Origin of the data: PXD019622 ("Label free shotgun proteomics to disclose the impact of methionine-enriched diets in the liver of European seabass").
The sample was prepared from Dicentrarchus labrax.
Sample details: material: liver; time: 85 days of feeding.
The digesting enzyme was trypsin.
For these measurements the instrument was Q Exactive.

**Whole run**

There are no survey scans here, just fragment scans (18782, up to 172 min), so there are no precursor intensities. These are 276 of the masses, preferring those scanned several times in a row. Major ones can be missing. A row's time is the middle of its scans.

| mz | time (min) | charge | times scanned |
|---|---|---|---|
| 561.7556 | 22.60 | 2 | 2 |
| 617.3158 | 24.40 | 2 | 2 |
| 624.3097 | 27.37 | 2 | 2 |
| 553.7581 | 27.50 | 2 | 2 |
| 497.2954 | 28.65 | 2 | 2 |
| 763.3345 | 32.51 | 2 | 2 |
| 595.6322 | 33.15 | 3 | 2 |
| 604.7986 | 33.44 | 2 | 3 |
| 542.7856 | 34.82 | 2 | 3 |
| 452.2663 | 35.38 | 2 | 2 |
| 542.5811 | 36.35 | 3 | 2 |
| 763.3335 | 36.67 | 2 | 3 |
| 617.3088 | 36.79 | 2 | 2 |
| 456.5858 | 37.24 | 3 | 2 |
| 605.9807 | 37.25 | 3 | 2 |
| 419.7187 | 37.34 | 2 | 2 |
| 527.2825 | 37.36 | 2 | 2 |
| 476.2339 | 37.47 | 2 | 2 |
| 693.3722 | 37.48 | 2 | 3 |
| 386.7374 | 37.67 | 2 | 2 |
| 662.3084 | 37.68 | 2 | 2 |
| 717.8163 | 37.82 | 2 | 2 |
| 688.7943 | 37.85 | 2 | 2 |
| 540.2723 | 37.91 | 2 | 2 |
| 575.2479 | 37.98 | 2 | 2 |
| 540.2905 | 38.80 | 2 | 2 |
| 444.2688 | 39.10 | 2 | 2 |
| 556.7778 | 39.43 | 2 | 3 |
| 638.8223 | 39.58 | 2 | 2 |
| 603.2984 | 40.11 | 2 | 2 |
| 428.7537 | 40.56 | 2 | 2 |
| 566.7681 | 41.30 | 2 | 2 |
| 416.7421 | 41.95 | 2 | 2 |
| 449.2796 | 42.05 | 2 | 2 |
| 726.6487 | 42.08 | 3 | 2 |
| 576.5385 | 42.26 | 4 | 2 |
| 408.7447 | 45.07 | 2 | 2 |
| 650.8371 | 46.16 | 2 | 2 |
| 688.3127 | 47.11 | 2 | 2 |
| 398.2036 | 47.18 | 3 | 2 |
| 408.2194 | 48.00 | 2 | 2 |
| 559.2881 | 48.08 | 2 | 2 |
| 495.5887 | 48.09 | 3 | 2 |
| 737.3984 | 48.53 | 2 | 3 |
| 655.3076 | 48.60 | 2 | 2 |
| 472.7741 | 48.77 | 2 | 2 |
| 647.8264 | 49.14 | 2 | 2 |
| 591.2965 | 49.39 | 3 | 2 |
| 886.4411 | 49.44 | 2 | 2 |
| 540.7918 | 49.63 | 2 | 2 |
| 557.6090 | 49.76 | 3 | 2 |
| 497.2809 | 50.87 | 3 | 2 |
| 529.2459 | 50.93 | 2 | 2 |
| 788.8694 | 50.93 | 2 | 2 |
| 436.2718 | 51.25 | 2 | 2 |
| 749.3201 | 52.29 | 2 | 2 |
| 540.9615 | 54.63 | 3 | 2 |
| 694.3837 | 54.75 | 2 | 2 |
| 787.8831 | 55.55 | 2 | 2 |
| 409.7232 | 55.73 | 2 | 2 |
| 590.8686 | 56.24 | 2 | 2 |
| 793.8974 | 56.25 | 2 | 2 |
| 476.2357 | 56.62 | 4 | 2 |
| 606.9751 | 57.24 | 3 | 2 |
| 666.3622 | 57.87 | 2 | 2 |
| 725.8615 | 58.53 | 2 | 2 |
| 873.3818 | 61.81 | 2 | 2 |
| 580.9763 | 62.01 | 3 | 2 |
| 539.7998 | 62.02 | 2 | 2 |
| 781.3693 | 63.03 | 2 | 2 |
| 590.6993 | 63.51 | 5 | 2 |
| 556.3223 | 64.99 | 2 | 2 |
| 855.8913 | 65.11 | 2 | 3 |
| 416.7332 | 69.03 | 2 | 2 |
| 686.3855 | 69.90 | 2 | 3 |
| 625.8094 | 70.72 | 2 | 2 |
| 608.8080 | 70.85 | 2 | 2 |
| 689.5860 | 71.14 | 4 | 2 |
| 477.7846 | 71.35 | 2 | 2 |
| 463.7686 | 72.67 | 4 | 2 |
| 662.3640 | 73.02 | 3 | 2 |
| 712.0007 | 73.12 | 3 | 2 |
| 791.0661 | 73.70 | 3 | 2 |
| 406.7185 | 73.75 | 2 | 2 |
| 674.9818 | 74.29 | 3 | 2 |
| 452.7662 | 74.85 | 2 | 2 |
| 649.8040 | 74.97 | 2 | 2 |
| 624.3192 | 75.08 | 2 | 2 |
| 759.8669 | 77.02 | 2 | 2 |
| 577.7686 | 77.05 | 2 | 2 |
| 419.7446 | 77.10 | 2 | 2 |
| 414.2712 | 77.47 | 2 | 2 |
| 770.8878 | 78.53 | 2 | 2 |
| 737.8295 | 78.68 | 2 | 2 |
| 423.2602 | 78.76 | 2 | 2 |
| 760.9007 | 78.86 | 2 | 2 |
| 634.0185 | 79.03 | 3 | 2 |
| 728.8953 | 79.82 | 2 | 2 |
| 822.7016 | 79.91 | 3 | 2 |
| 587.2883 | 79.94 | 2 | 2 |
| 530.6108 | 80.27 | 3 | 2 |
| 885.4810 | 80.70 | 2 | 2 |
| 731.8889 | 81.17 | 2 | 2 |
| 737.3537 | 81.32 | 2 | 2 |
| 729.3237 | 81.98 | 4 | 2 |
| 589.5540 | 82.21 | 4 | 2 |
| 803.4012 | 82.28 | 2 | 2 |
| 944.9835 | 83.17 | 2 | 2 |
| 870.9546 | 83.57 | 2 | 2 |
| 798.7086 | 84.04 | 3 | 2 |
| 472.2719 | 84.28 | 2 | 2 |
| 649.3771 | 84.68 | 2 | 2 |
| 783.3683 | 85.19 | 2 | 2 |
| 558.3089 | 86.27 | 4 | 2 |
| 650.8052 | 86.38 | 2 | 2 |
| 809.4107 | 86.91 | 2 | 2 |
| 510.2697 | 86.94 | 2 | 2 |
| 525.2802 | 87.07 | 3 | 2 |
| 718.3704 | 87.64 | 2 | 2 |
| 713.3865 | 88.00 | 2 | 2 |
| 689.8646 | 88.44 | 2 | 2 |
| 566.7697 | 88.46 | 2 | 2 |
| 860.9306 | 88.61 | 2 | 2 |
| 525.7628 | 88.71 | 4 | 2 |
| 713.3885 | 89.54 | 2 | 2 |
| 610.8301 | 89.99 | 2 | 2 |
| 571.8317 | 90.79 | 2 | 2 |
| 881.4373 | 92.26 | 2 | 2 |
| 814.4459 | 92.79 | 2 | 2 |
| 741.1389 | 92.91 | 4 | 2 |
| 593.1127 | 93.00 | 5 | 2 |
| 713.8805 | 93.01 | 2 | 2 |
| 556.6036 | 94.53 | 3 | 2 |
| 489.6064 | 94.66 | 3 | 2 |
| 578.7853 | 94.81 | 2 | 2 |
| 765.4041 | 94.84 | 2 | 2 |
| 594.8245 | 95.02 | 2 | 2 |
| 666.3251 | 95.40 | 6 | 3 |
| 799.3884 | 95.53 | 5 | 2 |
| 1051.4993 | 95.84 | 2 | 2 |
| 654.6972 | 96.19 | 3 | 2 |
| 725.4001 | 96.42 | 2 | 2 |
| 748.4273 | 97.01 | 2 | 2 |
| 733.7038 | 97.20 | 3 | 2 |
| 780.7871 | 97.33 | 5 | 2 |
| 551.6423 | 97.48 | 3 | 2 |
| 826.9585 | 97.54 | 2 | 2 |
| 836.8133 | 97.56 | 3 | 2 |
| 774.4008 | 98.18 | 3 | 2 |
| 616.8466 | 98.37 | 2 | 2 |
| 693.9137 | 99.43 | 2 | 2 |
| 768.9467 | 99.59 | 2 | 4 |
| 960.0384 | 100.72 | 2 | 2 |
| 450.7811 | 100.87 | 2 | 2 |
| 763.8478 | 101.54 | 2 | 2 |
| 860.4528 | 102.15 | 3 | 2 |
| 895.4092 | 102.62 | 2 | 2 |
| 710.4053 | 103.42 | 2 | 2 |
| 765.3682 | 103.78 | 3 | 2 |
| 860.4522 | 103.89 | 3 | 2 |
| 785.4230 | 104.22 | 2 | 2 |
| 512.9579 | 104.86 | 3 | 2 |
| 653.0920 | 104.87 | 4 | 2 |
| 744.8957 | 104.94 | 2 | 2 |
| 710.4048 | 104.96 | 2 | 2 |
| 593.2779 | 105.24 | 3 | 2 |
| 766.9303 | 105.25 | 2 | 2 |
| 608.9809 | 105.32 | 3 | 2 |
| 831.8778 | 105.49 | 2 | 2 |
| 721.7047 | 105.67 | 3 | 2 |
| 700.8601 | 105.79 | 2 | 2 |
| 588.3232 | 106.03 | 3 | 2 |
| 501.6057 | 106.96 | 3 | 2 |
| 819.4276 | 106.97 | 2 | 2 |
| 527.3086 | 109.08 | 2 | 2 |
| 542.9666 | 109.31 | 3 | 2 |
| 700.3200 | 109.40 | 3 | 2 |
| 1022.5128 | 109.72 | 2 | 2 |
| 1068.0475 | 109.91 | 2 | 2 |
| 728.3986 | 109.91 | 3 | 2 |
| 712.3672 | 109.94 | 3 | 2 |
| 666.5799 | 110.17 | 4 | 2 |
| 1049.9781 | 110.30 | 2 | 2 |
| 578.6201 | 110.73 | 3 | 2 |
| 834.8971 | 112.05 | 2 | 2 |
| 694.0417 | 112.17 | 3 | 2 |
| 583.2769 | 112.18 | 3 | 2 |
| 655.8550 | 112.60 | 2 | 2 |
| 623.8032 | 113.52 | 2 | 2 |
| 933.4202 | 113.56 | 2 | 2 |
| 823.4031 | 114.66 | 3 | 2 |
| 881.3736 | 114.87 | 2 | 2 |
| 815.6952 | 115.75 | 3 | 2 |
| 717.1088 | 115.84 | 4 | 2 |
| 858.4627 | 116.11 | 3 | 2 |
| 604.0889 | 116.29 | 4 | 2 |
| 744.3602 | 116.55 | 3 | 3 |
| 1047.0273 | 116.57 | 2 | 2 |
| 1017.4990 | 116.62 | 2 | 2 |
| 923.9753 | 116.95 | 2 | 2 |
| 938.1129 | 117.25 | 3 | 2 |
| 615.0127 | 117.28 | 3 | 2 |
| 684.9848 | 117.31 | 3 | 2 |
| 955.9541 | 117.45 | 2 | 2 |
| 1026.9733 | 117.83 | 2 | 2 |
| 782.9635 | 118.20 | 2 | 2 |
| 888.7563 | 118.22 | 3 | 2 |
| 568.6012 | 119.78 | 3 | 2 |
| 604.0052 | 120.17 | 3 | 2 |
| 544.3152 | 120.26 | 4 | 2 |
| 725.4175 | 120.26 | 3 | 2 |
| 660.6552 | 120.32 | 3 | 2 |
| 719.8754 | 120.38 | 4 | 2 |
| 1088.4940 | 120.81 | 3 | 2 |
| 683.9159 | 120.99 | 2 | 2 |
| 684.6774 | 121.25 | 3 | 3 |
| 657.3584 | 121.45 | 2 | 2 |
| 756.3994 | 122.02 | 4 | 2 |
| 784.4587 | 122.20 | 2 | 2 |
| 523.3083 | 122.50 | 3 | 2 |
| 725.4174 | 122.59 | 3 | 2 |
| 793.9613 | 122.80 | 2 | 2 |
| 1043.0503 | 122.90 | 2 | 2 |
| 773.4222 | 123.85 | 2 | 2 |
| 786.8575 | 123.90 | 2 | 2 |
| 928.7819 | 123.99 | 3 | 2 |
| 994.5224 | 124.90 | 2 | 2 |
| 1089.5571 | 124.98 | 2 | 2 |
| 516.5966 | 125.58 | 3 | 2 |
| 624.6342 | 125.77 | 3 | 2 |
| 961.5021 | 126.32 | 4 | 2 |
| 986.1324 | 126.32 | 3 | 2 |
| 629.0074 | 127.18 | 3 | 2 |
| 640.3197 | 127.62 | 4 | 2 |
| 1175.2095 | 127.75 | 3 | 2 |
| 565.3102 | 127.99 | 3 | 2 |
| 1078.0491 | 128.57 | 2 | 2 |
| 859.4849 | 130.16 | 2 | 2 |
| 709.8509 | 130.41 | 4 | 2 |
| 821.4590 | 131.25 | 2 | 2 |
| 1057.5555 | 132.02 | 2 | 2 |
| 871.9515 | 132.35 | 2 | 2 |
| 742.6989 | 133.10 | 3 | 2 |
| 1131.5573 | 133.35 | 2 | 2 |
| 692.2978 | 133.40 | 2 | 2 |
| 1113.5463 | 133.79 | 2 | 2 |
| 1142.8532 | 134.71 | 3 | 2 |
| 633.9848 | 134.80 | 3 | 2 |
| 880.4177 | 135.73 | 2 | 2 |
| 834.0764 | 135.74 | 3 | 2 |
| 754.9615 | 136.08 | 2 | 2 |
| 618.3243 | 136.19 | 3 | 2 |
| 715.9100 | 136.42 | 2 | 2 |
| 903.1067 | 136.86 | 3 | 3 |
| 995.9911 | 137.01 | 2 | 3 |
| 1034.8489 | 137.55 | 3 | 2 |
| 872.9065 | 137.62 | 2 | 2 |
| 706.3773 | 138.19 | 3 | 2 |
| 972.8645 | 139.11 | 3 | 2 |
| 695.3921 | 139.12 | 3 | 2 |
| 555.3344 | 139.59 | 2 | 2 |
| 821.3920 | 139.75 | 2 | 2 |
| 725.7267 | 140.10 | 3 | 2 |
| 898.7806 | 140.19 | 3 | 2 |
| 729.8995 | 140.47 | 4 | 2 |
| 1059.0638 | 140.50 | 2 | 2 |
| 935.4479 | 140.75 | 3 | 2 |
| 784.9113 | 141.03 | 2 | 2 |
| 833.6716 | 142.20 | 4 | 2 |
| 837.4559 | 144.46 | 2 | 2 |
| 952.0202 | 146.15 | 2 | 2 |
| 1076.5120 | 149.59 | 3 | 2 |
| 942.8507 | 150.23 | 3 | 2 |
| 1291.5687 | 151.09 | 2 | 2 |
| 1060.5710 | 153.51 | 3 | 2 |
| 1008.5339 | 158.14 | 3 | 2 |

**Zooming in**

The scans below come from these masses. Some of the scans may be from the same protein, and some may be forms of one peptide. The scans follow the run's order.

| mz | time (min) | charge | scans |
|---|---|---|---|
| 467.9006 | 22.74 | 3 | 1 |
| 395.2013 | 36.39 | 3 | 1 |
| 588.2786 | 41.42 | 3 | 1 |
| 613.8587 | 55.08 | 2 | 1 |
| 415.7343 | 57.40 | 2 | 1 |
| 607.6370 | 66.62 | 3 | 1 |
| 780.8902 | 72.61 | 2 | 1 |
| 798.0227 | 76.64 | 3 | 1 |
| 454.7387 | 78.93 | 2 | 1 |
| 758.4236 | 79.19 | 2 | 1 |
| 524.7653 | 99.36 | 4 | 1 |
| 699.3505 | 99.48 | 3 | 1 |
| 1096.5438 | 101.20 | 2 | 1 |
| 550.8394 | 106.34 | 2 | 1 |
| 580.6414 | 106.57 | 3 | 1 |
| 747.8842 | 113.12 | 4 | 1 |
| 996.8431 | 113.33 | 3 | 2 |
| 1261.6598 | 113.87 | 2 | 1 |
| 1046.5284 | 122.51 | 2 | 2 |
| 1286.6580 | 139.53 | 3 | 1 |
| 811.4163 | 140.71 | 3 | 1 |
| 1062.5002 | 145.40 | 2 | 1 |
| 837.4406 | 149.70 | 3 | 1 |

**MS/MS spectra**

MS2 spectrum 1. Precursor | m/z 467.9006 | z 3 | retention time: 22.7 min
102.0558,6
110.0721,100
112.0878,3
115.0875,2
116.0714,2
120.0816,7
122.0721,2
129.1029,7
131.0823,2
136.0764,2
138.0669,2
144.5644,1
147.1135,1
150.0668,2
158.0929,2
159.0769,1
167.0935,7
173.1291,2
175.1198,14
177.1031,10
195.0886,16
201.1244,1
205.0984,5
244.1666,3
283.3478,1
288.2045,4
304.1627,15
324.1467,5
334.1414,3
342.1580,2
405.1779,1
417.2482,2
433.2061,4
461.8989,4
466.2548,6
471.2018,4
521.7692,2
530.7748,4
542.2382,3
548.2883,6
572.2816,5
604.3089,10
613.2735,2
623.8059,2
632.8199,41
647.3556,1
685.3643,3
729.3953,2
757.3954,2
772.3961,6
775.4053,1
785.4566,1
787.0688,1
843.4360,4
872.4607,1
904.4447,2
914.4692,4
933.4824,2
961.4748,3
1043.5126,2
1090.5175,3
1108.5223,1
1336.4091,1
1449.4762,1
Annotation: 102.0558 [Imm-E], 110.0721 [Imm-H], 112.0878 [Imm-R-NH3], 120.0816 [Imm-F], 131.0823 [internal AS-CO], 158.0929 [y1-NH3], 159.0769 [internal AS], 167.0935 [a2], 173.1291 [internal SI-CO], 175.1198 [y1], 177.1031 [internal GF-CO], 195.0886 [b2], 201.1244 [internal SI], 205.0984 [internal GF], 304.1627 [y2], 324.1467 [b3-H2O], 334.1414 [internal GFE], 342.1580 [b3], 405.1779 [internal GFEA], 433.2061 [y3], 461.8989 [parent-H2O 3+], 466.2548 [y8 2+], 471.2018 [b4], 521.7692 [y9-H2O 2+], 530.7748 [y9 2+], 542.2382 [b5], 572.2816 [y4-NH3], 604.3089 [y10 2+], 613.2735 [b6], 632.8199 [y11 2+], 685.3643 [y5-NH3], 772.3961 [y6-NH3], 843.4360 [y7-NH3], 914.4692 [y8-NH3], 1043.5126 [y9-NH3]
Peptide: HGFEAASIREER, 0.99
Protein: Myosin-10 (LOC127356306, A0A8C4I0B1)

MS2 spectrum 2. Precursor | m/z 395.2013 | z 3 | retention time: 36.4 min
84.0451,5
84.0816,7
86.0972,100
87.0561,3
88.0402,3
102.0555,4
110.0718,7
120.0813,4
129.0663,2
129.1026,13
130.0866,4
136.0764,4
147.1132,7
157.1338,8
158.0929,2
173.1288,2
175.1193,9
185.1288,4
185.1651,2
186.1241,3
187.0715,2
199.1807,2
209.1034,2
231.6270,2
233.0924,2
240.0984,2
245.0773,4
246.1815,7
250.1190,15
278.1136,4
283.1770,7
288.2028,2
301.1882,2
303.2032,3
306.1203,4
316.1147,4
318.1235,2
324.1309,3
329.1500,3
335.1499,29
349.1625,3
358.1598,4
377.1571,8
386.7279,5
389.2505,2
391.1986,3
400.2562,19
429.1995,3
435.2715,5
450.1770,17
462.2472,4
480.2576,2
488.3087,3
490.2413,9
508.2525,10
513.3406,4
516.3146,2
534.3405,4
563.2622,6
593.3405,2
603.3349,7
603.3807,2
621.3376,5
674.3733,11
Annotation: 84.0451 [Imm-E-H2O], 86.0972 [Imm-L/I], 88.0402 [Imm-D], 102.0555 [a1], 110.0718 [Imm-H], 158.0929 [y1-NH3], 175.1193 [y1], 187.0715 [b2], 209.1034 [internal HA], 306.1203 [b3-H2O], 318.1235 [y2-NH3], 324.1309 [b3], 335.1499 [y2], 377.1571 [b4-H2O], 435.2715 [internal HALL], 450.1770 [y3], 480.2576 [a5], 490.2413 [b5-H2O], 508.2525 [b5], 563.2622 [y4], 593.3405 [a6], 621.3376 [b6]
Peptide: EGHALLIDC[Carbamidomethyl]R, 0.99
Protein: Galactokinase (galk1, A0A8P4G563)
Another precursor seems to contribute: LADELVK (2+), giving 147.1132 [y1], 185.1288 [b2], 246.1815 [y2], 429.1995 [b4], 488.3087 [y4], 603.3349 [y5], 674.3733 [y6]

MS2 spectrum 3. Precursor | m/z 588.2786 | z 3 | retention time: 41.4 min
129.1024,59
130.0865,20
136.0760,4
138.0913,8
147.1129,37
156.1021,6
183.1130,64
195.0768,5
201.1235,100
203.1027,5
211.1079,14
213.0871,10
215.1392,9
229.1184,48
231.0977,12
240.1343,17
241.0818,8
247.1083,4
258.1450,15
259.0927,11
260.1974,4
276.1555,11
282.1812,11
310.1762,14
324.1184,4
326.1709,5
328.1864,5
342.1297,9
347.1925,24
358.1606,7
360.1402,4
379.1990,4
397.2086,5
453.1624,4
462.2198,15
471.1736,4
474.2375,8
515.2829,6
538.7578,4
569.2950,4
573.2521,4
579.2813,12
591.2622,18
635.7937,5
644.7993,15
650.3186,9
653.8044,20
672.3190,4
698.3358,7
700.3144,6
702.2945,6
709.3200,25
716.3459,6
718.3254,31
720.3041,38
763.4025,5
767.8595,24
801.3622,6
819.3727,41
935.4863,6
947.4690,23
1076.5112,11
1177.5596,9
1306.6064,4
Annotation: 129.1024 [y1-H2O], 130.0865 [y1-NH3], 147.1129 [y1], 201.1235 [a2], 203.1027 [internal ET-CO], 211.1079 [b2-H2O], 213.0871 [internal ET-H2O], 229.1184 [b2], 231.0977 [internal ET], 241.0818 [internal EE-H2O], 258.1450 [y2-H2O], 259.0927 [internal EE], 276.1555 [y2], 310.1762 [b3-H2O], 328.1864 [b3], 342.1297 [internal EET-H2O], 347.1925 [y3], 358.1606 [internal VEE], 360.1402 [internal EET], 462.2198 [y4], 474.2375 [y8 2+], 538.7578 [y9 2+], 573.2521 [y5-H2O], 591.2622 [y5], 644.7993 [y11-H2O 2+], 653.8044 [y11 2+], 700.3144 [b12-NH3 2+], 702.2945 [y6-H2O], 709.3200 [y12-H2O 2+], 718.3254 [y12 2+], 720.3041 [y6], 767.8595 [y13 2+], 801.3622 [y7-H2O], 819.3727 [y7], 947.4690 [y8], 1076.5112 [y9], 1177.5596 [y10], 1306.6064 [y11]
Peptide: EVVEETEKVEEDAEK, 0.99
Protein: S100 calcium binding protein U (A0A8C4GSZ8)

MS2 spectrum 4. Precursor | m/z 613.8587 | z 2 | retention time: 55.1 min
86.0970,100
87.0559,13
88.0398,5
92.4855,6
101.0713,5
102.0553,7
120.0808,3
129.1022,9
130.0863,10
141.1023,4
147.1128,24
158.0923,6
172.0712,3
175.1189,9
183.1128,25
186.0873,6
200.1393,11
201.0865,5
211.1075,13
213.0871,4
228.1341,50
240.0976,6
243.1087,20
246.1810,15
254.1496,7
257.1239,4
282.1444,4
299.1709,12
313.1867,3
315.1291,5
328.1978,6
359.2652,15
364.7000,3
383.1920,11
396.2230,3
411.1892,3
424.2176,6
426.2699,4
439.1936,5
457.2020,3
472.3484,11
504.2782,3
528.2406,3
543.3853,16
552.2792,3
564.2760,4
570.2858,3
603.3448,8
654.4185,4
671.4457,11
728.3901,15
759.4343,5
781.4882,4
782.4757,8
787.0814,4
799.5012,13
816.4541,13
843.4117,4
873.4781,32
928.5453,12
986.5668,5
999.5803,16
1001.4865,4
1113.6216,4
Annotation: 86.0970 [Imm-L/I], 87.0559 [Imm-N], 101.0713 [Imm-Q], 102.0553 [Imm-E], 129.1022 [y1-H2O], 130.0863 [y1-NH3], 147.1128 [y1], 158.0923 [internal NA-CO], 186.0873 [internal NA], 200.1393 [a2], 201.0865 [internal AE], 211.1075 [b2-NH3], 228.1341 [b2], 246.1810 [y2], 257.1239 [internal QQ], 282.1444 [b3-NH3], 299.1709 [b3], 313.1867 [internal QAL], 315.1291 [internal NAE], 359.2652 [y3], 411.1892 [b4-NH3], 426.2699 [internal QALL], 457.2020 [internal AEQQ], 472.3484 [y4], 543.3853 [y5], 654.4185 [y6-NH3], 671.4457 [y6], 782.4757 [y7-NH3], 799.5012 [y7], 928.5453 [y8], 999.5803 [y9], 1113.6216 [y10]
Peptide: LNAEQQALLVK, 0.99
Protein: B box-type domain-containing protein (A0A8P4G6T4)
Another precursor seems to contribute: AGNLGGGVVSIER (2+), giving 175.1189 [y1], 243.1087 [b3], 504.2782 [y4], 603.3448 [y5], 759.4343 [y7], 816.4541 [y8], 873.4781 [y9], 986.5668 [y10]

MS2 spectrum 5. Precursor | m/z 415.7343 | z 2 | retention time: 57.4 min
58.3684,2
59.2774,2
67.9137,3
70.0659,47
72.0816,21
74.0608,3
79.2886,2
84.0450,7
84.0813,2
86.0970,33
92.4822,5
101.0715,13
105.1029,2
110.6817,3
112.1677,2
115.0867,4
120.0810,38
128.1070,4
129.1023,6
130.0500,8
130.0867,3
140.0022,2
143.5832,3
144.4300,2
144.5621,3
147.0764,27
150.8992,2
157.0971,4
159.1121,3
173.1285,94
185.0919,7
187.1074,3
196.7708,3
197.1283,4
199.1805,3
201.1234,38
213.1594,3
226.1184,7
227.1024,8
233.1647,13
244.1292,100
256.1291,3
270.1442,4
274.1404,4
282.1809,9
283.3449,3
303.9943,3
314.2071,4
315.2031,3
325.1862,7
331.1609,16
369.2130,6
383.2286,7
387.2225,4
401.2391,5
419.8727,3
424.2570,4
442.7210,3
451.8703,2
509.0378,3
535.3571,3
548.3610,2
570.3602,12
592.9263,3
Annotation: 70.0659 [Imm-P], 72.0816 [Imm-V], 74.0608 [a1], 84.0450 [Imm-Q-NH3], 86.0970 [Imm-L/I], 101.0715 [Imm-Q], 130.0500 [y1-NH3], 147.0764 [y1], 157.0971 [internal SP-CO], 159.1121 [internal SV-CO], 173.1285 [a2], 185.0919 [internal SP], 187.1074 [internal SV], 201.1234 [b2], 213.1594 [internal VL], 226.1184 [y2-H2O], 227.1024 [y2-NH3], 244.1292 [y2], 256.1291 [internal SVS-H2O], 274.1404 [internal SVS], 314.2071 [b3], 331.1609 [y3], 383.2286 [b4-H2O], 387.2225 [internal LSVS], 401.2391 [b4]
Peptide: TVLSVSPQ, 0.99
Protein: Enoyl reductase (ER) domain-containing protein (LOC127357745, A0A8P4K828)

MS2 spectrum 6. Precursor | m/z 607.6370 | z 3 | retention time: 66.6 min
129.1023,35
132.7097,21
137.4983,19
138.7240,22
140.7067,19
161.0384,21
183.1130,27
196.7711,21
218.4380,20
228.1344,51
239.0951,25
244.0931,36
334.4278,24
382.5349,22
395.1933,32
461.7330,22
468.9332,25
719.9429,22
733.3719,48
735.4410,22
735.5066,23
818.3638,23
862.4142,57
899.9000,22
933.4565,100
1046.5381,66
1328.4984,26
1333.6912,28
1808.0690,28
Annotation: 129.1023 [y1-H2O], 228.1344 [b2], 733.3719 [y6], 862.4142 [y7], 933.4565 [y8], 1046.5381 [y9], 1333.6912 [y12]
Peptide: INEMTSVLAEEEEKAK, 0.90
Protein: Myosin-10 (LOC127356306, A0A8C4I0B1)

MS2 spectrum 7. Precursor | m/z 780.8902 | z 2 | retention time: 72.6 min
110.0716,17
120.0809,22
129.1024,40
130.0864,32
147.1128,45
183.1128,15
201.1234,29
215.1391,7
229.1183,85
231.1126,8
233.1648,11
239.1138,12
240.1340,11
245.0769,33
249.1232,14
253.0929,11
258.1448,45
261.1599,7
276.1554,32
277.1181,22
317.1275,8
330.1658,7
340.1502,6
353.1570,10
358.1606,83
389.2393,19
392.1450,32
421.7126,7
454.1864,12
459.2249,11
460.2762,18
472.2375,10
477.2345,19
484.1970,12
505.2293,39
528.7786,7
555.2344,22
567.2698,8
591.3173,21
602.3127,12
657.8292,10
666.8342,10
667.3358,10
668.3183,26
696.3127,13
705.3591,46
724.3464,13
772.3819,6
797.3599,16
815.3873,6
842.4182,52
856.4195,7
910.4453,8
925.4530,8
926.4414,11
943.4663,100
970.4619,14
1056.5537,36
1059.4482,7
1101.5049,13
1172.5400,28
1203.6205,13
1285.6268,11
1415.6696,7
Annotation: 110.0716 [Imm-H], 120.0809 [Imm-F], 129.1024 [y1-H2O], 130.0864 [y1-NH3], 147.1128 [y1], 201.1234 [a2], 215.1391 [internal IT], 229.1183 [b2], 233.1648 [internal FI-CO], 239.1138 [internal TH], 245.0769 [internal DE], 249.1232 [internal EF-CO], 258.1448 [y2-H2O], 261.1599 [internal FI], 276.1554 [y2], 277.1181 [internal EF], 317.1275 [internal NMA], 330.1658 [a3], 340.1502 [b3-H2O], 353.1570 [internal THN], 358.1606 [b3], 389.2393 [y3], 392.1450 [internal DEF], 421.7126 [y7 2+], 454.1864 [internal HNMA], 460.2762 [y4], 472.2375 [y8 2+], 477.2345 [a4], 484.1970 [internal THNM], 505.2293 [b4], 528.7786 [y9 2+], 591.3173 [y5], 602.3127 [y10 2+], 657.8292 [y11-H2O 2+], 666.8342 [y11 2+], 667.3358 [y11 2+ M+1], 705.3591 [y6], 724.3464 [y12 2+], 772.3819 [parent-NH3 2+], 842.4182 [y7], 856.4195 [b7], 925.4530 [y8-H2O], 926.4414 [y8-NH3], 943.4663 [y8], 970.4619 [b8], 1056.5537 [y9], 1101.5049 [b9], 1172.5400 [b10], 1203.6205 [y10], 1285.6268 [b11]
Peptide: LDEFITHNMALEK, 0.99
Protein: Enoyl reductase (ER) domain-containing protein (LOC127357745, A0A8P4K828)

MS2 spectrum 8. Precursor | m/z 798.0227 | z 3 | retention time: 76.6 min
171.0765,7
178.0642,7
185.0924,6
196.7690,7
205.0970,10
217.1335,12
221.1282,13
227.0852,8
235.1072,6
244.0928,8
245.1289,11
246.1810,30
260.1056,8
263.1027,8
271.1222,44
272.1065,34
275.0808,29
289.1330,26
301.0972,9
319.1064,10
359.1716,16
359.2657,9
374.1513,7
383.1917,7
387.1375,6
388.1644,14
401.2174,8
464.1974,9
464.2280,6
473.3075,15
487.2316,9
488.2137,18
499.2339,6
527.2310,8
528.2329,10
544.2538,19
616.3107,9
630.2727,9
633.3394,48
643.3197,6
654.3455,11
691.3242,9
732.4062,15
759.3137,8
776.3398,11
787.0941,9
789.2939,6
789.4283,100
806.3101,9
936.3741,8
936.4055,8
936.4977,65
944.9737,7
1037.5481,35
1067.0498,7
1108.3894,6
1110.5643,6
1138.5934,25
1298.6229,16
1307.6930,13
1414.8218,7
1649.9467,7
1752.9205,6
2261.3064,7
Annotation: no ion series assigned
Peptide: unidentified

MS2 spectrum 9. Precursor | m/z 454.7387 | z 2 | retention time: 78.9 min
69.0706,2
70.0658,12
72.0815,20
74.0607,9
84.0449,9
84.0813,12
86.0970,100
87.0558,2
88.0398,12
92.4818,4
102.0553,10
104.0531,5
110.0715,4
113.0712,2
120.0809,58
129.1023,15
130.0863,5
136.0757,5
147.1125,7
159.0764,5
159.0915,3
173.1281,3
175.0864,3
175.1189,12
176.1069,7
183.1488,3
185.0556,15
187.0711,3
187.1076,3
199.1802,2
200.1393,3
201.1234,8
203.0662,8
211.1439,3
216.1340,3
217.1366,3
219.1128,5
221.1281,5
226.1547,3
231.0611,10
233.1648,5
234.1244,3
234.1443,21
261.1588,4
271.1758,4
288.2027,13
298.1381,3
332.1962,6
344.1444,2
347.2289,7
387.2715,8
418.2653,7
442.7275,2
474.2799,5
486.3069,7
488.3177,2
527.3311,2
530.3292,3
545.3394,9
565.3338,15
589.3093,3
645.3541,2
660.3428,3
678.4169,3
Annotation: 84.0813 [Imm-K-NH3], 86.0970 [Imm-L/I], 88.0398 [a1], 120.0809 [Imm-F], 129.1023 [y1-H2O], 130.0863 [y1-NH3], 147.1125 [y1], 201.1234 [y4-NH3 2+], 203.0662 [a2], 216.1340 [y2-H2O], 219.1128 [internal FA], 231.0611 [b2], 233.1648 [internal IF-CO], 234.1443 [y2], 261.1588 [internal IF], 332.1962 [internal IFA], 344.1444 [b3], 347.2289 [y3], 418.2653 [y4], 565.3338 [y5], 678.4169 [y6]
Peptide: DDIFAISK, 0.99
Protein: Myosin-10 (LOC127356306, A0A8C4I0B1)
Another precursor seems to contribute: KPLFFGEGTVLR (3+), giving 175.1189 [y1], 226.1547 [b2], 288.2027 [y2], 387.2715 [y3], 486.3069 [b4], 488.3177 [y4], 545.3394 [y5]

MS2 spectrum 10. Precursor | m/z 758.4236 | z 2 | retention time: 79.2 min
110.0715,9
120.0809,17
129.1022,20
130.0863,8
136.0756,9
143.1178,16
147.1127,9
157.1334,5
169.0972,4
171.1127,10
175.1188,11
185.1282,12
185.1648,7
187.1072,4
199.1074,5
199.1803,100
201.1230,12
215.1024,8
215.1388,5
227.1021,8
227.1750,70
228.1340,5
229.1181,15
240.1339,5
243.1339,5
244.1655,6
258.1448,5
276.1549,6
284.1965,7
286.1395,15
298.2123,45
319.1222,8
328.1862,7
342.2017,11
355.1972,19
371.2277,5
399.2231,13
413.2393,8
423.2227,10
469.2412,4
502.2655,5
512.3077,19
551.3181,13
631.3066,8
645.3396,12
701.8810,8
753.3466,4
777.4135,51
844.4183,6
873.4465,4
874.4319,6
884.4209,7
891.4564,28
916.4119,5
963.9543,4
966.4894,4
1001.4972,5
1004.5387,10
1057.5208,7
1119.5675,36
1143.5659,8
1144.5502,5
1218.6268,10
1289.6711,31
Annotation: 120.0809 [Imm-F], 129.1022 [y1-H2O], 130.0863 [y1-NH3], 143.1178 [internal AV-CO], 147.1127 [y1], 157.1334 [internal IA-CO], 171.1127 [internal AV], 185.1282 [internal IA], 187.1072 [internal VD-CO], 199.1074 [internal PE-CO], 199.1803 [a2], 201.1230 [internal DI-CO], 215.1024 [internal VD], 227.1021 [internal PE], 227.1750 [b2], 228.1340 [internal IN], 229.1181 [internal DI], 258.1448 [y2-H2O], 276.1549 [y2], 284.1965 [internal IAV], 286.1395 [internal AVD], 298.2123 [b3], 328.1862 [internal VDI], 355.1972 [internal PEK], 399.2231 [internal IAVD], 423.2227 [y3], 469.2412 [internal NPEK], 502.2655 [internal PEKF], 512.3077 [b5], 551.3181 [y4], 631.3066 [internal PEKFE], 645.3396 [y11 2+], 701.8810 [y12 2+], 777.4135 [y6], 873.4465 [y7-H2O], 874.4319 [y7-NH3], 891.4564 [y7], 1004.5387 [y8], 1119.5675 [y9], 1218.6268 [y10], 1289.6711 [y11]
Peptide: IIAVDINPEKFEK, 0.99
Protein: Enoyl reductase (ER) domain-containing protein (LOC127357745, A0A8P4K828)

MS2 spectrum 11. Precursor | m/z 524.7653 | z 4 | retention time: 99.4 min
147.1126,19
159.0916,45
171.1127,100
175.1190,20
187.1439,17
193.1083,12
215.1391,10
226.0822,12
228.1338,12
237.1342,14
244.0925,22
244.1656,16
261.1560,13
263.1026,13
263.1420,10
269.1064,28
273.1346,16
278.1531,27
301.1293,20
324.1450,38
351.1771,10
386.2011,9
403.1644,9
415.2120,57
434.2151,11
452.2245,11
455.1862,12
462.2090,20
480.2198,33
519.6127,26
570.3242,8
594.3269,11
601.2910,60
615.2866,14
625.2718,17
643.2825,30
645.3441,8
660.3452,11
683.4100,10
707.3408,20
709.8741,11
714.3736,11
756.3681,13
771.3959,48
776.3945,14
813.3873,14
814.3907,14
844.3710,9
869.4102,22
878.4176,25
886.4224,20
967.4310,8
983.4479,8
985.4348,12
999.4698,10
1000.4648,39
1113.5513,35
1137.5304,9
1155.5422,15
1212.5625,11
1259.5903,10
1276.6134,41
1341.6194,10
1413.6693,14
Annotation: 147.1126 [y1], 159.0916 [Imm-W], 171.1127 [b2], 226.0822 [internal EN-H2O], 228.1338 [b3], 237.1342 [internal VH], 244.0925 [internal EN], 269.1064 [internal HM], 273.1346 [internal HY-CO], 278.1531 [y2], 301.1293 [internal HY], 324.1450 [internal WH], 351.1771 [internal NVH], 386.2011 [y6 2+], 415.2120 [y3], 455.1862 [internal WHM], 480.2198 [internal ENVH], 601.2910 [y4], 707.3408 [y11 2+], 714.3736 [y5], 771.3959 [y6], 878.4176 [y14 2+], 886.4224 [y7], 983.4479 [y8-NH3], 1000.4648 [y8], 1113.5513 [y9], 1259.5903 [y10-NH3], 1276.6134 [y10], 1413.6693 [y11]
Peptide: GIGIENVHYLNDGLWHMK, 0.99
Protein: Malignant T-cell-amplified sequence (mcts1, A0A8P4GFI6)

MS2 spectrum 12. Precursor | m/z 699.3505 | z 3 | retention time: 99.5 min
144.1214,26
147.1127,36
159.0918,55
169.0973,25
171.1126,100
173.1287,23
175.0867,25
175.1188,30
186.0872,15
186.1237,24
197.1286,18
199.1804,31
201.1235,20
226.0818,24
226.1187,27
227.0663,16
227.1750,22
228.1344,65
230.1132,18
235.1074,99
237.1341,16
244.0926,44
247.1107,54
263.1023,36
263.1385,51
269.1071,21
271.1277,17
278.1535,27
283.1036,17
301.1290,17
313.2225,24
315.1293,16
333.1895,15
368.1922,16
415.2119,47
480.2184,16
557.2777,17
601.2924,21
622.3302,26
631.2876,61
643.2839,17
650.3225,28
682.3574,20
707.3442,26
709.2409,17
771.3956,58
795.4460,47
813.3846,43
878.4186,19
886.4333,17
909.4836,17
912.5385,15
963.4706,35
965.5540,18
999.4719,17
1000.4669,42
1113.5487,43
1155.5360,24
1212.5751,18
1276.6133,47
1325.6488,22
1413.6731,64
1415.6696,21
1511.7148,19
Same neutral mass as scan 11, in a different charge state and at about the same time. Shared peaks include that scan's y4, y6, y8, y9, y10, y11, y11 2+ and y14 2+.
Annotation: 147.1127 [y1], 159.0918 [Imm-W], 171.1126 [b2], 228.1344 [b3], 278.1535 [y2], 415.2119 [y3], 480.2184 [internal ENVH], 557.2777 [y9 2+], 601.2924 [y4], 707.3442 [y11 2+], 771.3956 [y6], 878.4186 [y14 2+], 963.4706 [y16 2+], 1000.4669 [y8], 1113.5487 [y9], 1276.6133 [y10], 1325.6488 [b12], 1413.6731 [y11]
Peptide: GIGIENVHYLNDGLWHMK, 0.99
Protein: Malignant T-cell-amplified sequence (mcts1, A0A8P4GFI6)

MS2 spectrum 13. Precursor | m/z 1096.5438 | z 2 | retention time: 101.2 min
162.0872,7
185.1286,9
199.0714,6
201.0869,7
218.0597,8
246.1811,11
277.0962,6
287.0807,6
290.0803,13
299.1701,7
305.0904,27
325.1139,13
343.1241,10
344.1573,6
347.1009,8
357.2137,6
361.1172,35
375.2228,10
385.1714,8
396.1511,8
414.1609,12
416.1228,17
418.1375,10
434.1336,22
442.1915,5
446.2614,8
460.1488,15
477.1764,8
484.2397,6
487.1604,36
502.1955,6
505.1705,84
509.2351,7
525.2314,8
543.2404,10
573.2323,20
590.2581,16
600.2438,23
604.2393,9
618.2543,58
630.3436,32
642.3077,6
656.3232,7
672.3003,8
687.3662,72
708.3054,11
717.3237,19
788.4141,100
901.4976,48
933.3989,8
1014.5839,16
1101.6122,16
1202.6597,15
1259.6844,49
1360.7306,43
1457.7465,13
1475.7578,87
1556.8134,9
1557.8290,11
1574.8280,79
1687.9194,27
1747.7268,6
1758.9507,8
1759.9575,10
Annotation: 185.1286 [internal AI], 201.0869 [internal EA], 218.0597 [internal GC[Carbamidomethyl]], 246.1811 [y2], 277.0962 [a3], 287.0807 [b3-H2O], 290.0803 [internal C[Carbamidomethyl]E], 305.0904 [b3], 347.1009 [internal GC[Carbamidomethyl]E], 357.2137 [y3-H2O], 361.1172 [internal C[Carbamidomethyl]EA], 375.2228 [y3], 385.1714 [internal PSAE], 416.1228 [b4-H2O], 418.1375 [internal GC[Carbamidomethyl]EA], 434.1336 [b4], 446.2614 [y4], 477.1764 [a5], 484.2397 [internal PSAEV], 487.1604 [b5-H2O], 505.1705 [b5], 590.2581 [a6], 600.2438 [b6-H2O], 618.2543 [b6], 630.3436 [y6], 687.3662 [y7], 717.3237 [b7], 788.4141 [y8], 901.4976 [y9], 933.3989 [b9], 1014.5839 [y10], 1101.6122 [y11], 1202.6597 [y12], 1259.6844 [y13], 1360.7306 [y14], 1457.7465 [y15-H2O], 1475.7578 [y15], 1556.8134 [y16-H2O], 1557.8290 [y16-H2O M+1], 1574.8280 [y16], 1687.9194 [y17], 1758.9507 [y18], 1759.9575 [y18 M+1]
Peptide: SGC[Carbamidomethyl]EAIVDTGTSLITGPSAEVK, 0.99
Protein: Cathepsin D (ctsd, A0A8C4I4Q0)

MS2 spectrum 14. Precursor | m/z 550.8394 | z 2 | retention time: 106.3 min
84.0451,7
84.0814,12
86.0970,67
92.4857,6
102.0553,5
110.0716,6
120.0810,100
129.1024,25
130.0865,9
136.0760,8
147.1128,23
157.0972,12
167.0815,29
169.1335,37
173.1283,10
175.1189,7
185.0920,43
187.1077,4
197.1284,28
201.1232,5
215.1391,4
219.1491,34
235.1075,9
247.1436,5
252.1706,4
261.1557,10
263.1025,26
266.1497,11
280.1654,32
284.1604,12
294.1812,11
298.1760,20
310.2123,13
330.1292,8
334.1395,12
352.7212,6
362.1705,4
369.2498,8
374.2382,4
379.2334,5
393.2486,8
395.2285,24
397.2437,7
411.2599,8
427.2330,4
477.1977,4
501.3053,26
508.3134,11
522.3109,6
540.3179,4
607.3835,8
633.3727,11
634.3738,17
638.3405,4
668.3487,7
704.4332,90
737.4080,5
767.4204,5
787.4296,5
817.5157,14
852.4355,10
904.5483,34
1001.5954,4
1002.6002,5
Annotation: 84.0814 [Imm-K-NH3], 86.0970 [Imm-L/I], 120.0810 [Imm-F], 129.1024 [y1-H2O], 130.0865 [y1-NH3], 147.1128 [y1], 157.0972 [internal PS-CO], 167.0815 [internal PS-H2O], 169.1335 [a2], 173.1283 [internal SL-CO], 185.0920 [internal PS], 197.1284 [b2], 201.1232 [internal SL], 215.1391 [internal IT], 266.1497 [b3-H2O], 280.1654 [internal PSL-H2O], 284.1604 [b3], 294.1812 [y2], 298.1760 [internal PSL], 310.2123 [internal LPV], 352.7212 [y6 2+], 369.2498 [a4], 379.2334 [b4-H2O], 395.2285 [y3], 397.2437 [b4], 411.2599 [internal PVIT], 501.3053 [y9 2+], 508.3134 [y4], 607.3835 [y5], 704.4332 [y6], 817.5157 [y7], 904.5483 [y8], 1001.5954 [y9], 1002.6002 [y9 M+1]
Peptide: VPSLPVITFK, 0.99
Protein: Cathepsin D (ctsd, A0A8C4I4Q0)

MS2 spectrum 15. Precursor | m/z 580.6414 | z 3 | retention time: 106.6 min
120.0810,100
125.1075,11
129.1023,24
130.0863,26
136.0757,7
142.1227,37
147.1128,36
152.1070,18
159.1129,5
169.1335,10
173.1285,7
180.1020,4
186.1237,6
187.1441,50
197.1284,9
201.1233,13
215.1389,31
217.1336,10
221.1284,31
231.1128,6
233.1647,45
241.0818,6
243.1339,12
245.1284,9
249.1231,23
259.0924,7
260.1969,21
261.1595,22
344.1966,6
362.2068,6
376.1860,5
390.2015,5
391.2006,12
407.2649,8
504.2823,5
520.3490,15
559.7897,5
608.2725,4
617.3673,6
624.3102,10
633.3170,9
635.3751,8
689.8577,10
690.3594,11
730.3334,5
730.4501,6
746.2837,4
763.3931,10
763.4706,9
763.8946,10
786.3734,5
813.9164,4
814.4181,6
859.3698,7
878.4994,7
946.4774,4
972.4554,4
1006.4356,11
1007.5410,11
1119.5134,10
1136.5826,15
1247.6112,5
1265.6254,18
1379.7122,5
Annotation: 120.0810 [Imm-F], 129.1023 [y1-H2O], 130.0863 [y1-NH3], 147.1128 [y1], 187.1441 [a2], 197.1284 [b2-H2O], 215.1389 [b2], 221.1284 [internal TF-CO], 231.1128 [internal TF-H2O], 233.1647 [internal FL-CO], 241.0818 [internal EE-H2O], 243.1339 [internal LE], 249.1231 [internal TF], 259.0924 [internal EE], 260.1969 [y2], 261.1595 [internal FL], 344.1966 [b3-H2O], 362.2068 [b3], 376.1860 [internal DLF], 390.2015 [internal FLE], 407.2649 [y3], 504.2823 [internal KDLF], 520.3490 [y4], 559.7897 [y9-H2O 2+], 617.3673 [y5-H2O], 624.3102 [y10-H2O 2+], 633.3170 [y10 2+], 635.3751 [y5], 689.8577 [y11 2+], 690.3594 [y11 2+ M+1], 763.3931 [y12 2+], 763.4706 [y6], 763.8946 [y12 2+ M+1], 813.9164 [y13 2+], 814.4181 [y13 2+ M+1], 878.4994 [y7], 1007.5410 [y8], 1136.5826 [y9], 1247.6112 [y10-H2O], 1265.6254 [y10]
Peptide: LTFLEEEDKDLFIK, 0.99
Protein: Dipeptidyl peptidase 3 (dpp3, A0A8C4DG59)

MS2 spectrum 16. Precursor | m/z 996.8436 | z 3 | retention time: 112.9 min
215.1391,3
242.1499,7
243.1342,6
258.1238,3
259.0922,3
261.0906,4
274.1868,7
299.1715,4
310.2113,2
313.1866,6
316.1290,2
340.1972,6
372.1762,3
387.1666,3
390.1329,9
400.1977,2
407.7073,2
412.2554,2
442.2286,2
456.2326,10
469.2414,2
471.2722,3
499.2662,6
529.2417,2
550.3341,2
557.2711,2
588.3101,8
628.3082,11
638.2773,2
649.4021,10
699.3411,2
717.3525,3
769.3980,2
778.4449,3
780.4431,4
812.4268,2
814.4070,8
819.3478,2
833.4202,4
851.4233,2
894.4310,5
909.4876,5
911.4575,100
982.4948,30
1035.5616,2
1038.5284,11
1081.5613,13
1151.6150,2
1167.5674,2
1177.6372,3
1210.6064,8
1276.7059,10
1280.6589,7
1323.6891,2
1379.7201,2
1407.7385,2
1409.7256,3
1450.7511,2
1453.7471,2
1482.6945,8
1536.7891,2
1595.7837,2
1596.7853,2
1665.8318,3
Annotation: 215.1391 [internal EI-CO], 242.1499 [b3], 243.1342 [internal EI], 258.1238 [internal AW], 259.0922 [internal EE], 261.0906 [internal ME], 274.1868 [y2], 310.2113 [internal PLV], 313.1866 [b4], 316.1290 [internal WE], 340.1972 [internal PNK], 372.1762 [internal EEI], 387.1666 [internal AWE], 390.1329 [internal MEE], 407.7073 [y7 2+], 456.2326 [y8 2+], 469.2414 [internal EPNK], 471.2722 [a5], 499.2662 [b5], 550.3341 [internal PNKPL], 588.3101 [y5], 628.3082 [b6], 638.2773 [internal PPEANE], 649.4021 [internal PNKPLV], 699.3411 [y6-H2O], 717.3525 [y6], 814.4070 [y7], 833.4202 [b15 2+], 894.4310 [y8-NH3], 911.4575 [y8], 982.4948 [y9], 1081.5613 [y10], 1177.6372 [b11], 1210.6064 [y11], 1276.7059 [b12], 1323.6891 [y12], 1407.7385 [b13], 1536.7891 [b14], 1665.8318 [b15]
Peptide: AAVAWEPNKPLVMEEIEVAPPEANEVR, 0.99
Protein: Enoyl reductase (ER) domain-containing protein (LOC127357745, A0A8P4K828)

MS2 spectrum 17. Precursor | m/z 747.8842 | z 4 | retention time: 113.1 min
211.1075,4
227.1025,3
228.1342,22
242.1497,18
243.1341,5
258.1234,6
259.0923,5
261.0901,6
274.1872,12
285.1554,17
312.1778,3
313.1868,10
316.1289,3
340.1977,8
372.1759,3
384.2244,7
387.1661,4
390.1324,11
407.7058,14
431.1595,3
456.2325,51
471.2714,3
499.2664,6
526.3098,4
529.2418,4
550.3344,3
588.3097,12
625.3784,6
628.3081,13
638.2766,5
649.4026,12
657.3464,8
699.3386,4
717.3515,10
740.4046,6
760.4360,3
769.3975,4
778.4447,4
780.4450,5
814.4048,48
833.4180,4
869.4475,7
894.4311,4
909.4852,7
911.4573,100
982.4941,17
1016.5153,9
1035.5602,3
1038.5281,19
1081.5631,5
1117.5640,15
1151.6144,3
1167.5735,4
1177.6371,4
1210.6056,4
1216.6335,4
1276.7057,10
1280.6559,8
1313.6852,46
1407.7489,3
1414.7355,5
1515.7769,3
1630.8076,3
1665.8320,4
The same neutral mass as scan 16, in a different charge state and at about the same time. Recurring here: scan 16's y6, y7, y7 2+, y8, y8 2+, y9, y10 and y11.
Annotation: 227.1025 [internal EP], 242.1497 [b3], 243.1341 [internal EI], 258.1234 [internal AW], 259.0923 [internal EE], 261.0901 [internal ME], 274.1872 [y2], 313.1868 [b4], 316.1289 [internal WE], 340.1977 [internal PNK], 372.1759 [internal EEI], 387.1661 [internal AWE], 390.1324 [internal MEE], 407.7058 [y7 2+], 456.2325 [y8 2+], 471.2714 [a5], 499.2664 [b5], 550.3344 [internal PNKPL], 588.3097 [y5], 628.3081 [b6], 638.2766 [internal PPEANE], 649.4026 [internal PNKPLV], 699.3386 [y6-H2O], 717.3515 [y6], 814.4048 [y7], 833.4180 [b15 2+], 894.4311 [y8-NH3], 911.4573 [y8], 982.4941 [y9], 1081.5631 [y10], 1177.6371 [b11], 1210.6056 [y11], 1276.7057 [b12], 1407.7489 [b13], 1665.8320 [b15]
Peptide: AAVAWEPNKPLVMEEIEVAPPEANEVR, 0.99
Protein: Enoyl reductase (ER) domain-containing protein (LOC127357745, A0A8P4K828)
Another precursor seems to contribute: NLGVVMDTTPVTFEDVTIHR (3+), giving 228.1342 [b2], 285.1554 [b3], 312.1778 [y2], 384.2244 [b4], 526.3098 [y4], 625.3784 [y5], 740.4046 [y6], 869.4475 [y7], 1016.5153 [y8], 1117.5640 [y9], 1216.6335 [y10], 1313.6852 [y11], 1414.7355 [y12], 1515.7769 [y13], 1630.8076 [y14]

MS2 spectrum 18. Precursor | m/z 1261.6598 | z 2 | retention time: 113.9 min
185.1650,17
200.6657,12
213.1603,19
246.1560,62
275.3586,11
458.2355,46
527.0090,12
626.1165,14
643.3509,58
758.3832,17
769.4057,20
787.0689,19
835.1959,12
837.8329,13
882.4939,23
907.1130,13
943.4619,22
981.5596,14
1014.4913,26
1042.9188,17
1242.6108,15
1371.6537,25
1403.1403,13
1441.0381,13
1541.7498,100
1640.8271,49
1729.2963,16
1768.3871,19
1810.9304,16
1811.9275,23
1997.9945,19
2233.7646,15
Annotation: 185.1650 [a2], 213.1603 [b2], 246.1560 [y2], 458.2355 [y4], 643.3509 [y6], 758.3832 [y7], 769.4057 [b8], 882.4939 [b9], 943.4619 [y9], 981.5596 [b10], 1014.4913 [y10], 1242.6108 [y12], 1371.6537 [y13], 1541.7498 [y15], 1640.8271 [y16], 1810.9304 [y18], 1811.9275 [y18 M+1]
Peptide: VLLEAGEGLVGLEEVAGQDGKPDAR, 0.99
Protein: Dipeptidyl peptidase 3 (dpp3, A0A8C4DG59)

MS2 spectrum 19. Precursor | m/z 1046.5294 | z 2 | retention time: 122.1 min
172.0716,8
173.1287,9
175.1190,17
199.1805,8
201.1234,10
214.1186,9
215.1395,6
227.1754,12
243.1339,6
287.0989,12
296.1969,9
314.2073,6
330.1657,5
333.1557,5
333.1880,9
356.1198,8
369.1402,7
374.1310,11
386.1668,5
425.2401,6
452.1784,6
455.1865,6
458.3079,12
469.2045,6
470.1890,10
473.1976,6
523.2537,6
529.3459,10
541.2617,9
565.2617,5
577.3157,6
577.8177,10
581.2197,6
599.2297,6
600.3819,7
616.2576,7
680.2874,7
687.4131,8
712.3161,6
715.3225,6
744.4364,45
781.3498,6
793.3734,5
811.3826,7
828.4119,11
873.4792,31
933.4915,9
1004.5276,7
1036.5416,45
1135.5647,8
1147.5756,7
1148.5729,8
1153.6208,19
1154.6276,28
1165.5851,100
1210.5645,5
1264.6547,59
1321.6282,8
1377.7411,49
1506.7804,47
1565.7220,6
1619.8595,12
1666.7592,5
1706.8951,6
Annotation: 172.0716 [internal NG], 173.1287 [internal SI-CO], 175.1190 [y1], 199.1805 [internal LI-CO], 201.1234 [internal SI], 214.1186 [b2], 215.1395 [internal IE-CO], 227.1754 [internal LI], 243.1339 [internal IE], 287.0989 [internal NGD], 330.1657 [internal SIE], 369.1402 [b4-NH3], 374.1310 [internal NGDS], 386.1668 [b4], 455.1865 [b5-H2O], 458.3079 [y4], 473.1976 [b5], 529.3459 [y5], 600.3819 [y6], 687.4131 [y7], 715.3225 [b7], 744.4364 [y8], 811.3826 [b8-NH3], 828.4119 [b8], 873.4792 [y9], 1036.5416 [y10], 1147.5756 [y11-H2O], 1148.5729 [y11-H2O M+1], 1165.5851 [y11], 1264.6547 [y12], 1377.7411 [y13], 1506.7804 [y14], 1619.8595 [y15], 1706.8951 [y16]
Peptide: VNGDSIELVEYEGSAAGLIR, 0.99
Protein: Dipeptidyl peptidase 3 (dpp3, A0A8C4DG59)

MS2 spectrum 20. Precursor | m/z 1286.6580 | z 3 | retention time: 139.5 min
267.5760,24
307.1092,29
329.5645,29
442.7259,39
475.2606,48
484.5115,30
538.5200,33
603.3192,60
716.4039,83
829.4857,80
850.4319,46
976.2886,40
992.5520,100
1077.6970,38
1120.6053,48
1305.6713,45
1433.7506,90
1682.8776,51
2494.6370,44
Annotation: 475.2606 [y4], 603.3192 [y5], 716.4039 [y6], 829.4857 [y7], 992.5520 [y8], 1120.6053 [y9], 1433.7506 [y12]
Peptide: IDEPLEGSEDRIITITGTQDQIQNAQYLLQNSVR, 0.60 or anything else, 0.40
Protein: Heterogeneous nuclear ribonucleoprotein K (hnrpkl, A0A8P4G2A4), if the peptide is right

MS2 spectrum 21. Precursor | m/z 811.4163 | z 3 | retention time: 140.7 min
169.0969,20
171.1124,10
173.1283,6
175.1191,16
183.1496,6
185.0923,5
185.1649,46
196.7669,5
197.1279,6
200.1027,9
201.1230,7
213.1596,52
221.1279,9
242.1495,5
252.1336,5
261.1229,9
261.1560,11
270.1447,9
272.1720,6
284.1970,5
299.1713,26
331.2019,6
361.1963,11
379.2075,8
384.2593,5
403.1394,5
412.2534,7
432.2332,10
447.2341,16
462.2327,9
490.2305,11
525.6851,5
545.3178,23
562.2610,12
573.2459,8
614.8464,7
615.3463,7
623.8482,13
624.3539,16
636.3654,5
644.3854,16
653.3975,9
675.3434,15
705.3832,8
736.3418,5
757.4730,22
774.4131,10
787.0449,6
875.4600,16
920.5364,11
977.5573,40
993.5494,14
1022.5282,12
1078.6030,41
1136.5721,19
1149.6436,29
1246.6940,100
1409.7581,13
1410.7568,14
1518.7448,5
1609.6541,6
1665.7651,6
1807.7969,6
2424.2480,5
Annotation: 171.1124 [b2], 261.1560 [y2], 299.1713 [b3], 384.2593 [a4], 412.2534 [b4], 447.2341 [y3], 562.2610 [y4], 636.3654 [b7-NH3], 653.3975 [b7], 675.3434 [y5], 774.4131 [y6], 875.4600 [y7], 1022.5282 [y8], 1136.5721 [y9]
Peptide: VAQLGLAAGC[Carbamidomethyl]NQLNFTVLDWNK, 0.99
Protein: Spermidine/spermine N1-acetyltransferase family member 2a, tandem duplicate 2 (sat2a.1, A0A8C4HAK9)
Another precursor seems to contribute: VLYPATGYLVLAWR (2+), giving 175.1191 [y1], 213.1596 [b2], 361.1963 [y2], 432.2332 [y3], 545.3178 [y4], 644.3854 [y5], 757.4730 [y6], 920.5364 [y7], 977.5573 [y8], 1078.6030 [y9], 1149.6436 [y10], 1246.6940 [y11], 1409.7581 [y12]

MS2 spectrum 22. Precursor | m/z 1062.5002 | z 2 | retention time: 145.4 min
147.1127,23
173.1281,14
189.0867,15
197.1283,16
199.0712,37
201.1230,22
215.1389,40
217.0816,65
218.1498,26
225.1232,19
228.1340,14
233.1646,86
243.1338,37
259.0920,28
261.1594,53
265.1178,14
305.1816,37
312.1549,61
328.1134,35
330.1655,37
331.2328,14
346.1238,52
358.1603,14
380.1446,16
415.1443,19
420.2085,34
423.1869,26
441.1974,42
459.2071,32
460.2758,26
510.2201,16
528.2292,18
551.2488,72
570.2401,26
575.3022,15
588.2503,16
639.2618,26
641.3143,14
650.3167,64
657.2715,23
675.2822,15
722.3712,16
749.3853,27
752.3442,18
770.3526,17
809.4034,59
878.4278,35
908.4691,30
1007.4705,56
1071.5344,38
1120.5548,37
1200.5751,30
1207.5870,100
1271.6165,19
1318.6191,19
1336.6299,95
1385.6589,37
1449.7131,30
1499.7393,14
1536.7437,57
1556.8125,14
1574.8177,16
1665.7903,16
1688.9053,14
Annotation: 147.1127 [y1], 189.0867 [internal SE-CO], 199.0712 [internal SE-H2O], 201.1230 [y2-NH3], 215.1389 [a2], 217.0816 [internal SE], 218.1498 [y2], 225.1232 [b2-H2O], 243.1338 [b2], 259.0920 [internal EE], 305.1816 [y3], 312.1549 [b3-H2O], 328.1134 [internal SEE-H2O], 330.1655 [b3], 346.1238 [internal SEE], 358.1603 [internal EEV], 420.2085 [y4], 441.1974 [b4-H2O], 459.2071 [b4], 551.2488 [y5], 570.2401 [b5-H2O], 588.2503 [b5], 650.3167 [y6], 657.2715 [b6-H2O], 675.2822 [b6], 749.3853 [y7], 770.3526 [b7-H2O], 878.4278 [y8], 1007.4705 [y9], 1120.5548 [y10], 1207.5870 [y11], 1318.6191 [y12-H2O], 1336.6299 [y12], 1449.7131 [y13], 1536.7437 [y14], 1665.7903 [y15]
Peptide: ELSEESLESLEEVVMDSAK, 0.99
Protein: Nucleolar protein 56 (nop56, A0A8C4IQB0)

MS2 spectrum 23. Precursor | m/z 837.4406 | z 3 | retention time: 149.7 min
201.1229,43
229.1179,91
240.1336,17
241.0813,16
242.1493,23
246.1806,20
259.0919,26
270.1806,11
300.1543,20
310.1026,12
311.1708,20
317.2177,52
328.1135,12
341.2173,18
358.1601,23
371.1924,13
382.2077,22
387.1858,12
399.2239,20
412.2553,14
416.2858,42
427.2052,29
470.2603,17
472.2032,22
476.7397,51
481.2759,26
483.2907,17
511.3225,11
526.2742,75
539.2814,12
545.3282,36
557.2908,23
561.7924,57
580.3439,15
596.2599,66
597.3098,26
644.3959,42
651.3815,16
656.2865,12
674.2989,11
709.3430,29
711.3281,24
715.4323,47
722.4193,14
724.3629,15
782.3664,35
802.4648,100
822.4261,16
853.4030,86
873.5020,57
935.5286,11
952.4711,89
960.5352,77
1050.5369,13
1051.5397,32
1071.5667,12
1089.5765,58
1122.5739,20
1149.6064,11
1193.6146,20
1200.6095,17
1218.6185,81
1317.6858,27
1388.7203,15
Annotation: 201.1229 [a2], 229.1179 [b2], 240.1336 [internal PAA], 241.0813 [internal EE-H2O], 242.1493 [internal AAV], 246.1806 [y2], 259.0919 [internal EE], 270.1806 [internal AVV], 300.1543 [internal AVE], 311.1708 [internal PAAA], 317.2177 [y3], 341.2173 [internal AAVV], 358.1601 [b3], 371.1924 [internal AAVE], 382.2077 [internal PAAAA], 387.1858 [internal SAVE], 399.2239 [internal AVEV], 416.2858 [y4], 472.2032 [b4], 481.2759 [internal PAAAAV], 545.3282 [y5], 644.3959 [y6], 711.3281 [b7], 715.4323 [y7], 782.3664 [b8], 802.4648 [y8], 853.4030 [b9], 873.5020 [y9], 952.4711 [b10], 960.5352 [y10], 1051.5397 [b11], 1071.5667 [y11-H2O], 1089.5765 [y11], 1122.5739 [b12], 1193.6146 [b13], 1200.6095 [y12-H2O], 1218.6185 [y12], 1317.6858 [y13], 1388.7203 [y14]
Peptide: VEENPAAAAVVAAVEESASAVEVAVK, 0.99
Protein: S100 calcium binding protein U (A0A8C4GSZ8)

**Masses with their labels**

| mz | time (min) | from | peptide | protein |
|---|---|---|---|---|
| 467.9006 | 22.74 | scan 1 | HGFEAASIREER | Myosin-10 (A0A8C4I0B1) |
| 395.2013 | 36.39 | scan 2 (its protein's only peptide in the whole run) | EGHALLIDC[Carbamidomethyl]R | galk1 (rests on one peptide) |
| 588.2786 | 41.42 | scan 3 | EVVEETEKVEEDAEK | S100 calcium binding protein U (A0A8C4GSZ8) |
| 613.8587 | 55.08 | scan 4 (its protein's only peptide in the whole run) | LNAEQQALLVK | B box-type domain-containing protein (A0A8P4G6T4) (rests on one peptide) |
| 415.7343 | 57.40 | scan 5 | TVLSVSPQ | Enoyl reductase (ER) domain-containing protein (A0A8P4K828) |
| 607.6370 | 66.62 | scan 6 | INEMTSVLAEEEEKAK | Myosin-10 (A0A8C4I0B1) |
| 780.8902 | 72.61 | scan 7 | LDEFITHNMALEK | Enoyl reductase (ER) domain-containing protein (A0A8P4K828) |
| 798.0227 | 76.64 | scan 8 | no label | - |
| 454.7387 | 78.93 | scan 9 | DDIFAISK | Myosin-10 (A0A8C4I0B1) |
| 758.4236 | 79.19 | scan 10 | IIAVDINPEKFEK | Enoyl reductase (ER) domain-containing protein (A0A8P4K828) |
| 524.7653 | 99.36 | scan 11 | GIGIENVHYLNDGLWHMK | mcts1 |
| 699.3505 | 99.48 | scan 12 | GIGIENVHYLNDGLWHMK | mcts1 |
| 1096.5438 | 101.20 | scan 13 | SGC[Carbamidomethyl]EAIVDTGTSLITGPSAEVK | ctsd |
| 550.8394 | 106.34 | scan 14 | VPSLPVITFK | ctsd |
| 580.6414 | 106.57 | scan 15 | LTFLEEEDKDLFIK | dpp3 |
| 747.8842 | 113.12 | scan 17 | AAVAWEPNKPLVMEEIEVAPPEANEVR | Enoyl reductase (ER) domain-containing protein (A0A8P4K828) |
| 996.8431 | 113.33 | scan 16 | AAVAWEPNKPLVMEEIEVAPPEANEVR | Enoyl reductase (ER) domain-containing protein (A0A8P4K828) |
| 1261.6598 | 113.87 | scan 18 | VLLEAGEGLVGLEEVAGQDGKPDAR | dpp3 |
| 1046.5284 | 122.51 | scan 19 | VNGDSIELVEYEGSAAGLIR | dpp3 |
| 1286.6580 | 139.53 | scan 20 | IDEPLEGSEDRIITITGTQDQIQNAQYLLQNSVR (uncertain) | hnrpkl, if the peptide is right |
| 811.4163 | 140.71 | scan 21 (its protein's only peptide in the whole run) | VAQLGLAAGC[Carbamidomethyl]NQLNFTVLDWNK | sat2a.1 (rests on one peptide) |
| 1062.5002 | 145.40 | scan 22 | ELSEESLESLEEVVMDSAK | nop56 |
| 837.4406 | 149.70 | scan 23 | VEENPAAAAVVAAVEESASAVEVAVK | S100 calcium binding protein U (A0A8C4GSZ8) |

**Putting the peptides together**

- Scans 1, 6 and 9: 3 peptides of Myosin-10 (LOC127356306, A0A8C4I0B1). These scans cover residues 43-54, 1039-1054 and 1700-1707 of its 2011 residues.
- Scans 3 and 23: 2 peptides of S100 calcium binding protein U (A0A8C4GSZ8). These scans cover residues 268-308 of its 326 residues.
- Scans 5, 7, 10, 16 and 17: 4 peptides of Enoyl reductase (ER) domain-containing protein (LOC127357745, A0A8P4K828). These scans cover residues 12-38, 221-233, 343-355 and 371-378 of its 378 residues.
- Scans 13 and 14: 2 peptides of Cathepsin D (ctsd, A0A8C4I4Q0). These scans cover residues 277-298 and 321-330 of its 399 residues.
- Scans 15, 18 and 19: 3 peptides of Dipeptidyl peptidase 3 (dpp3, A0A8C4DG59). These scans cover residues 482-495, 636-660 and 737-756 of its 785 residues.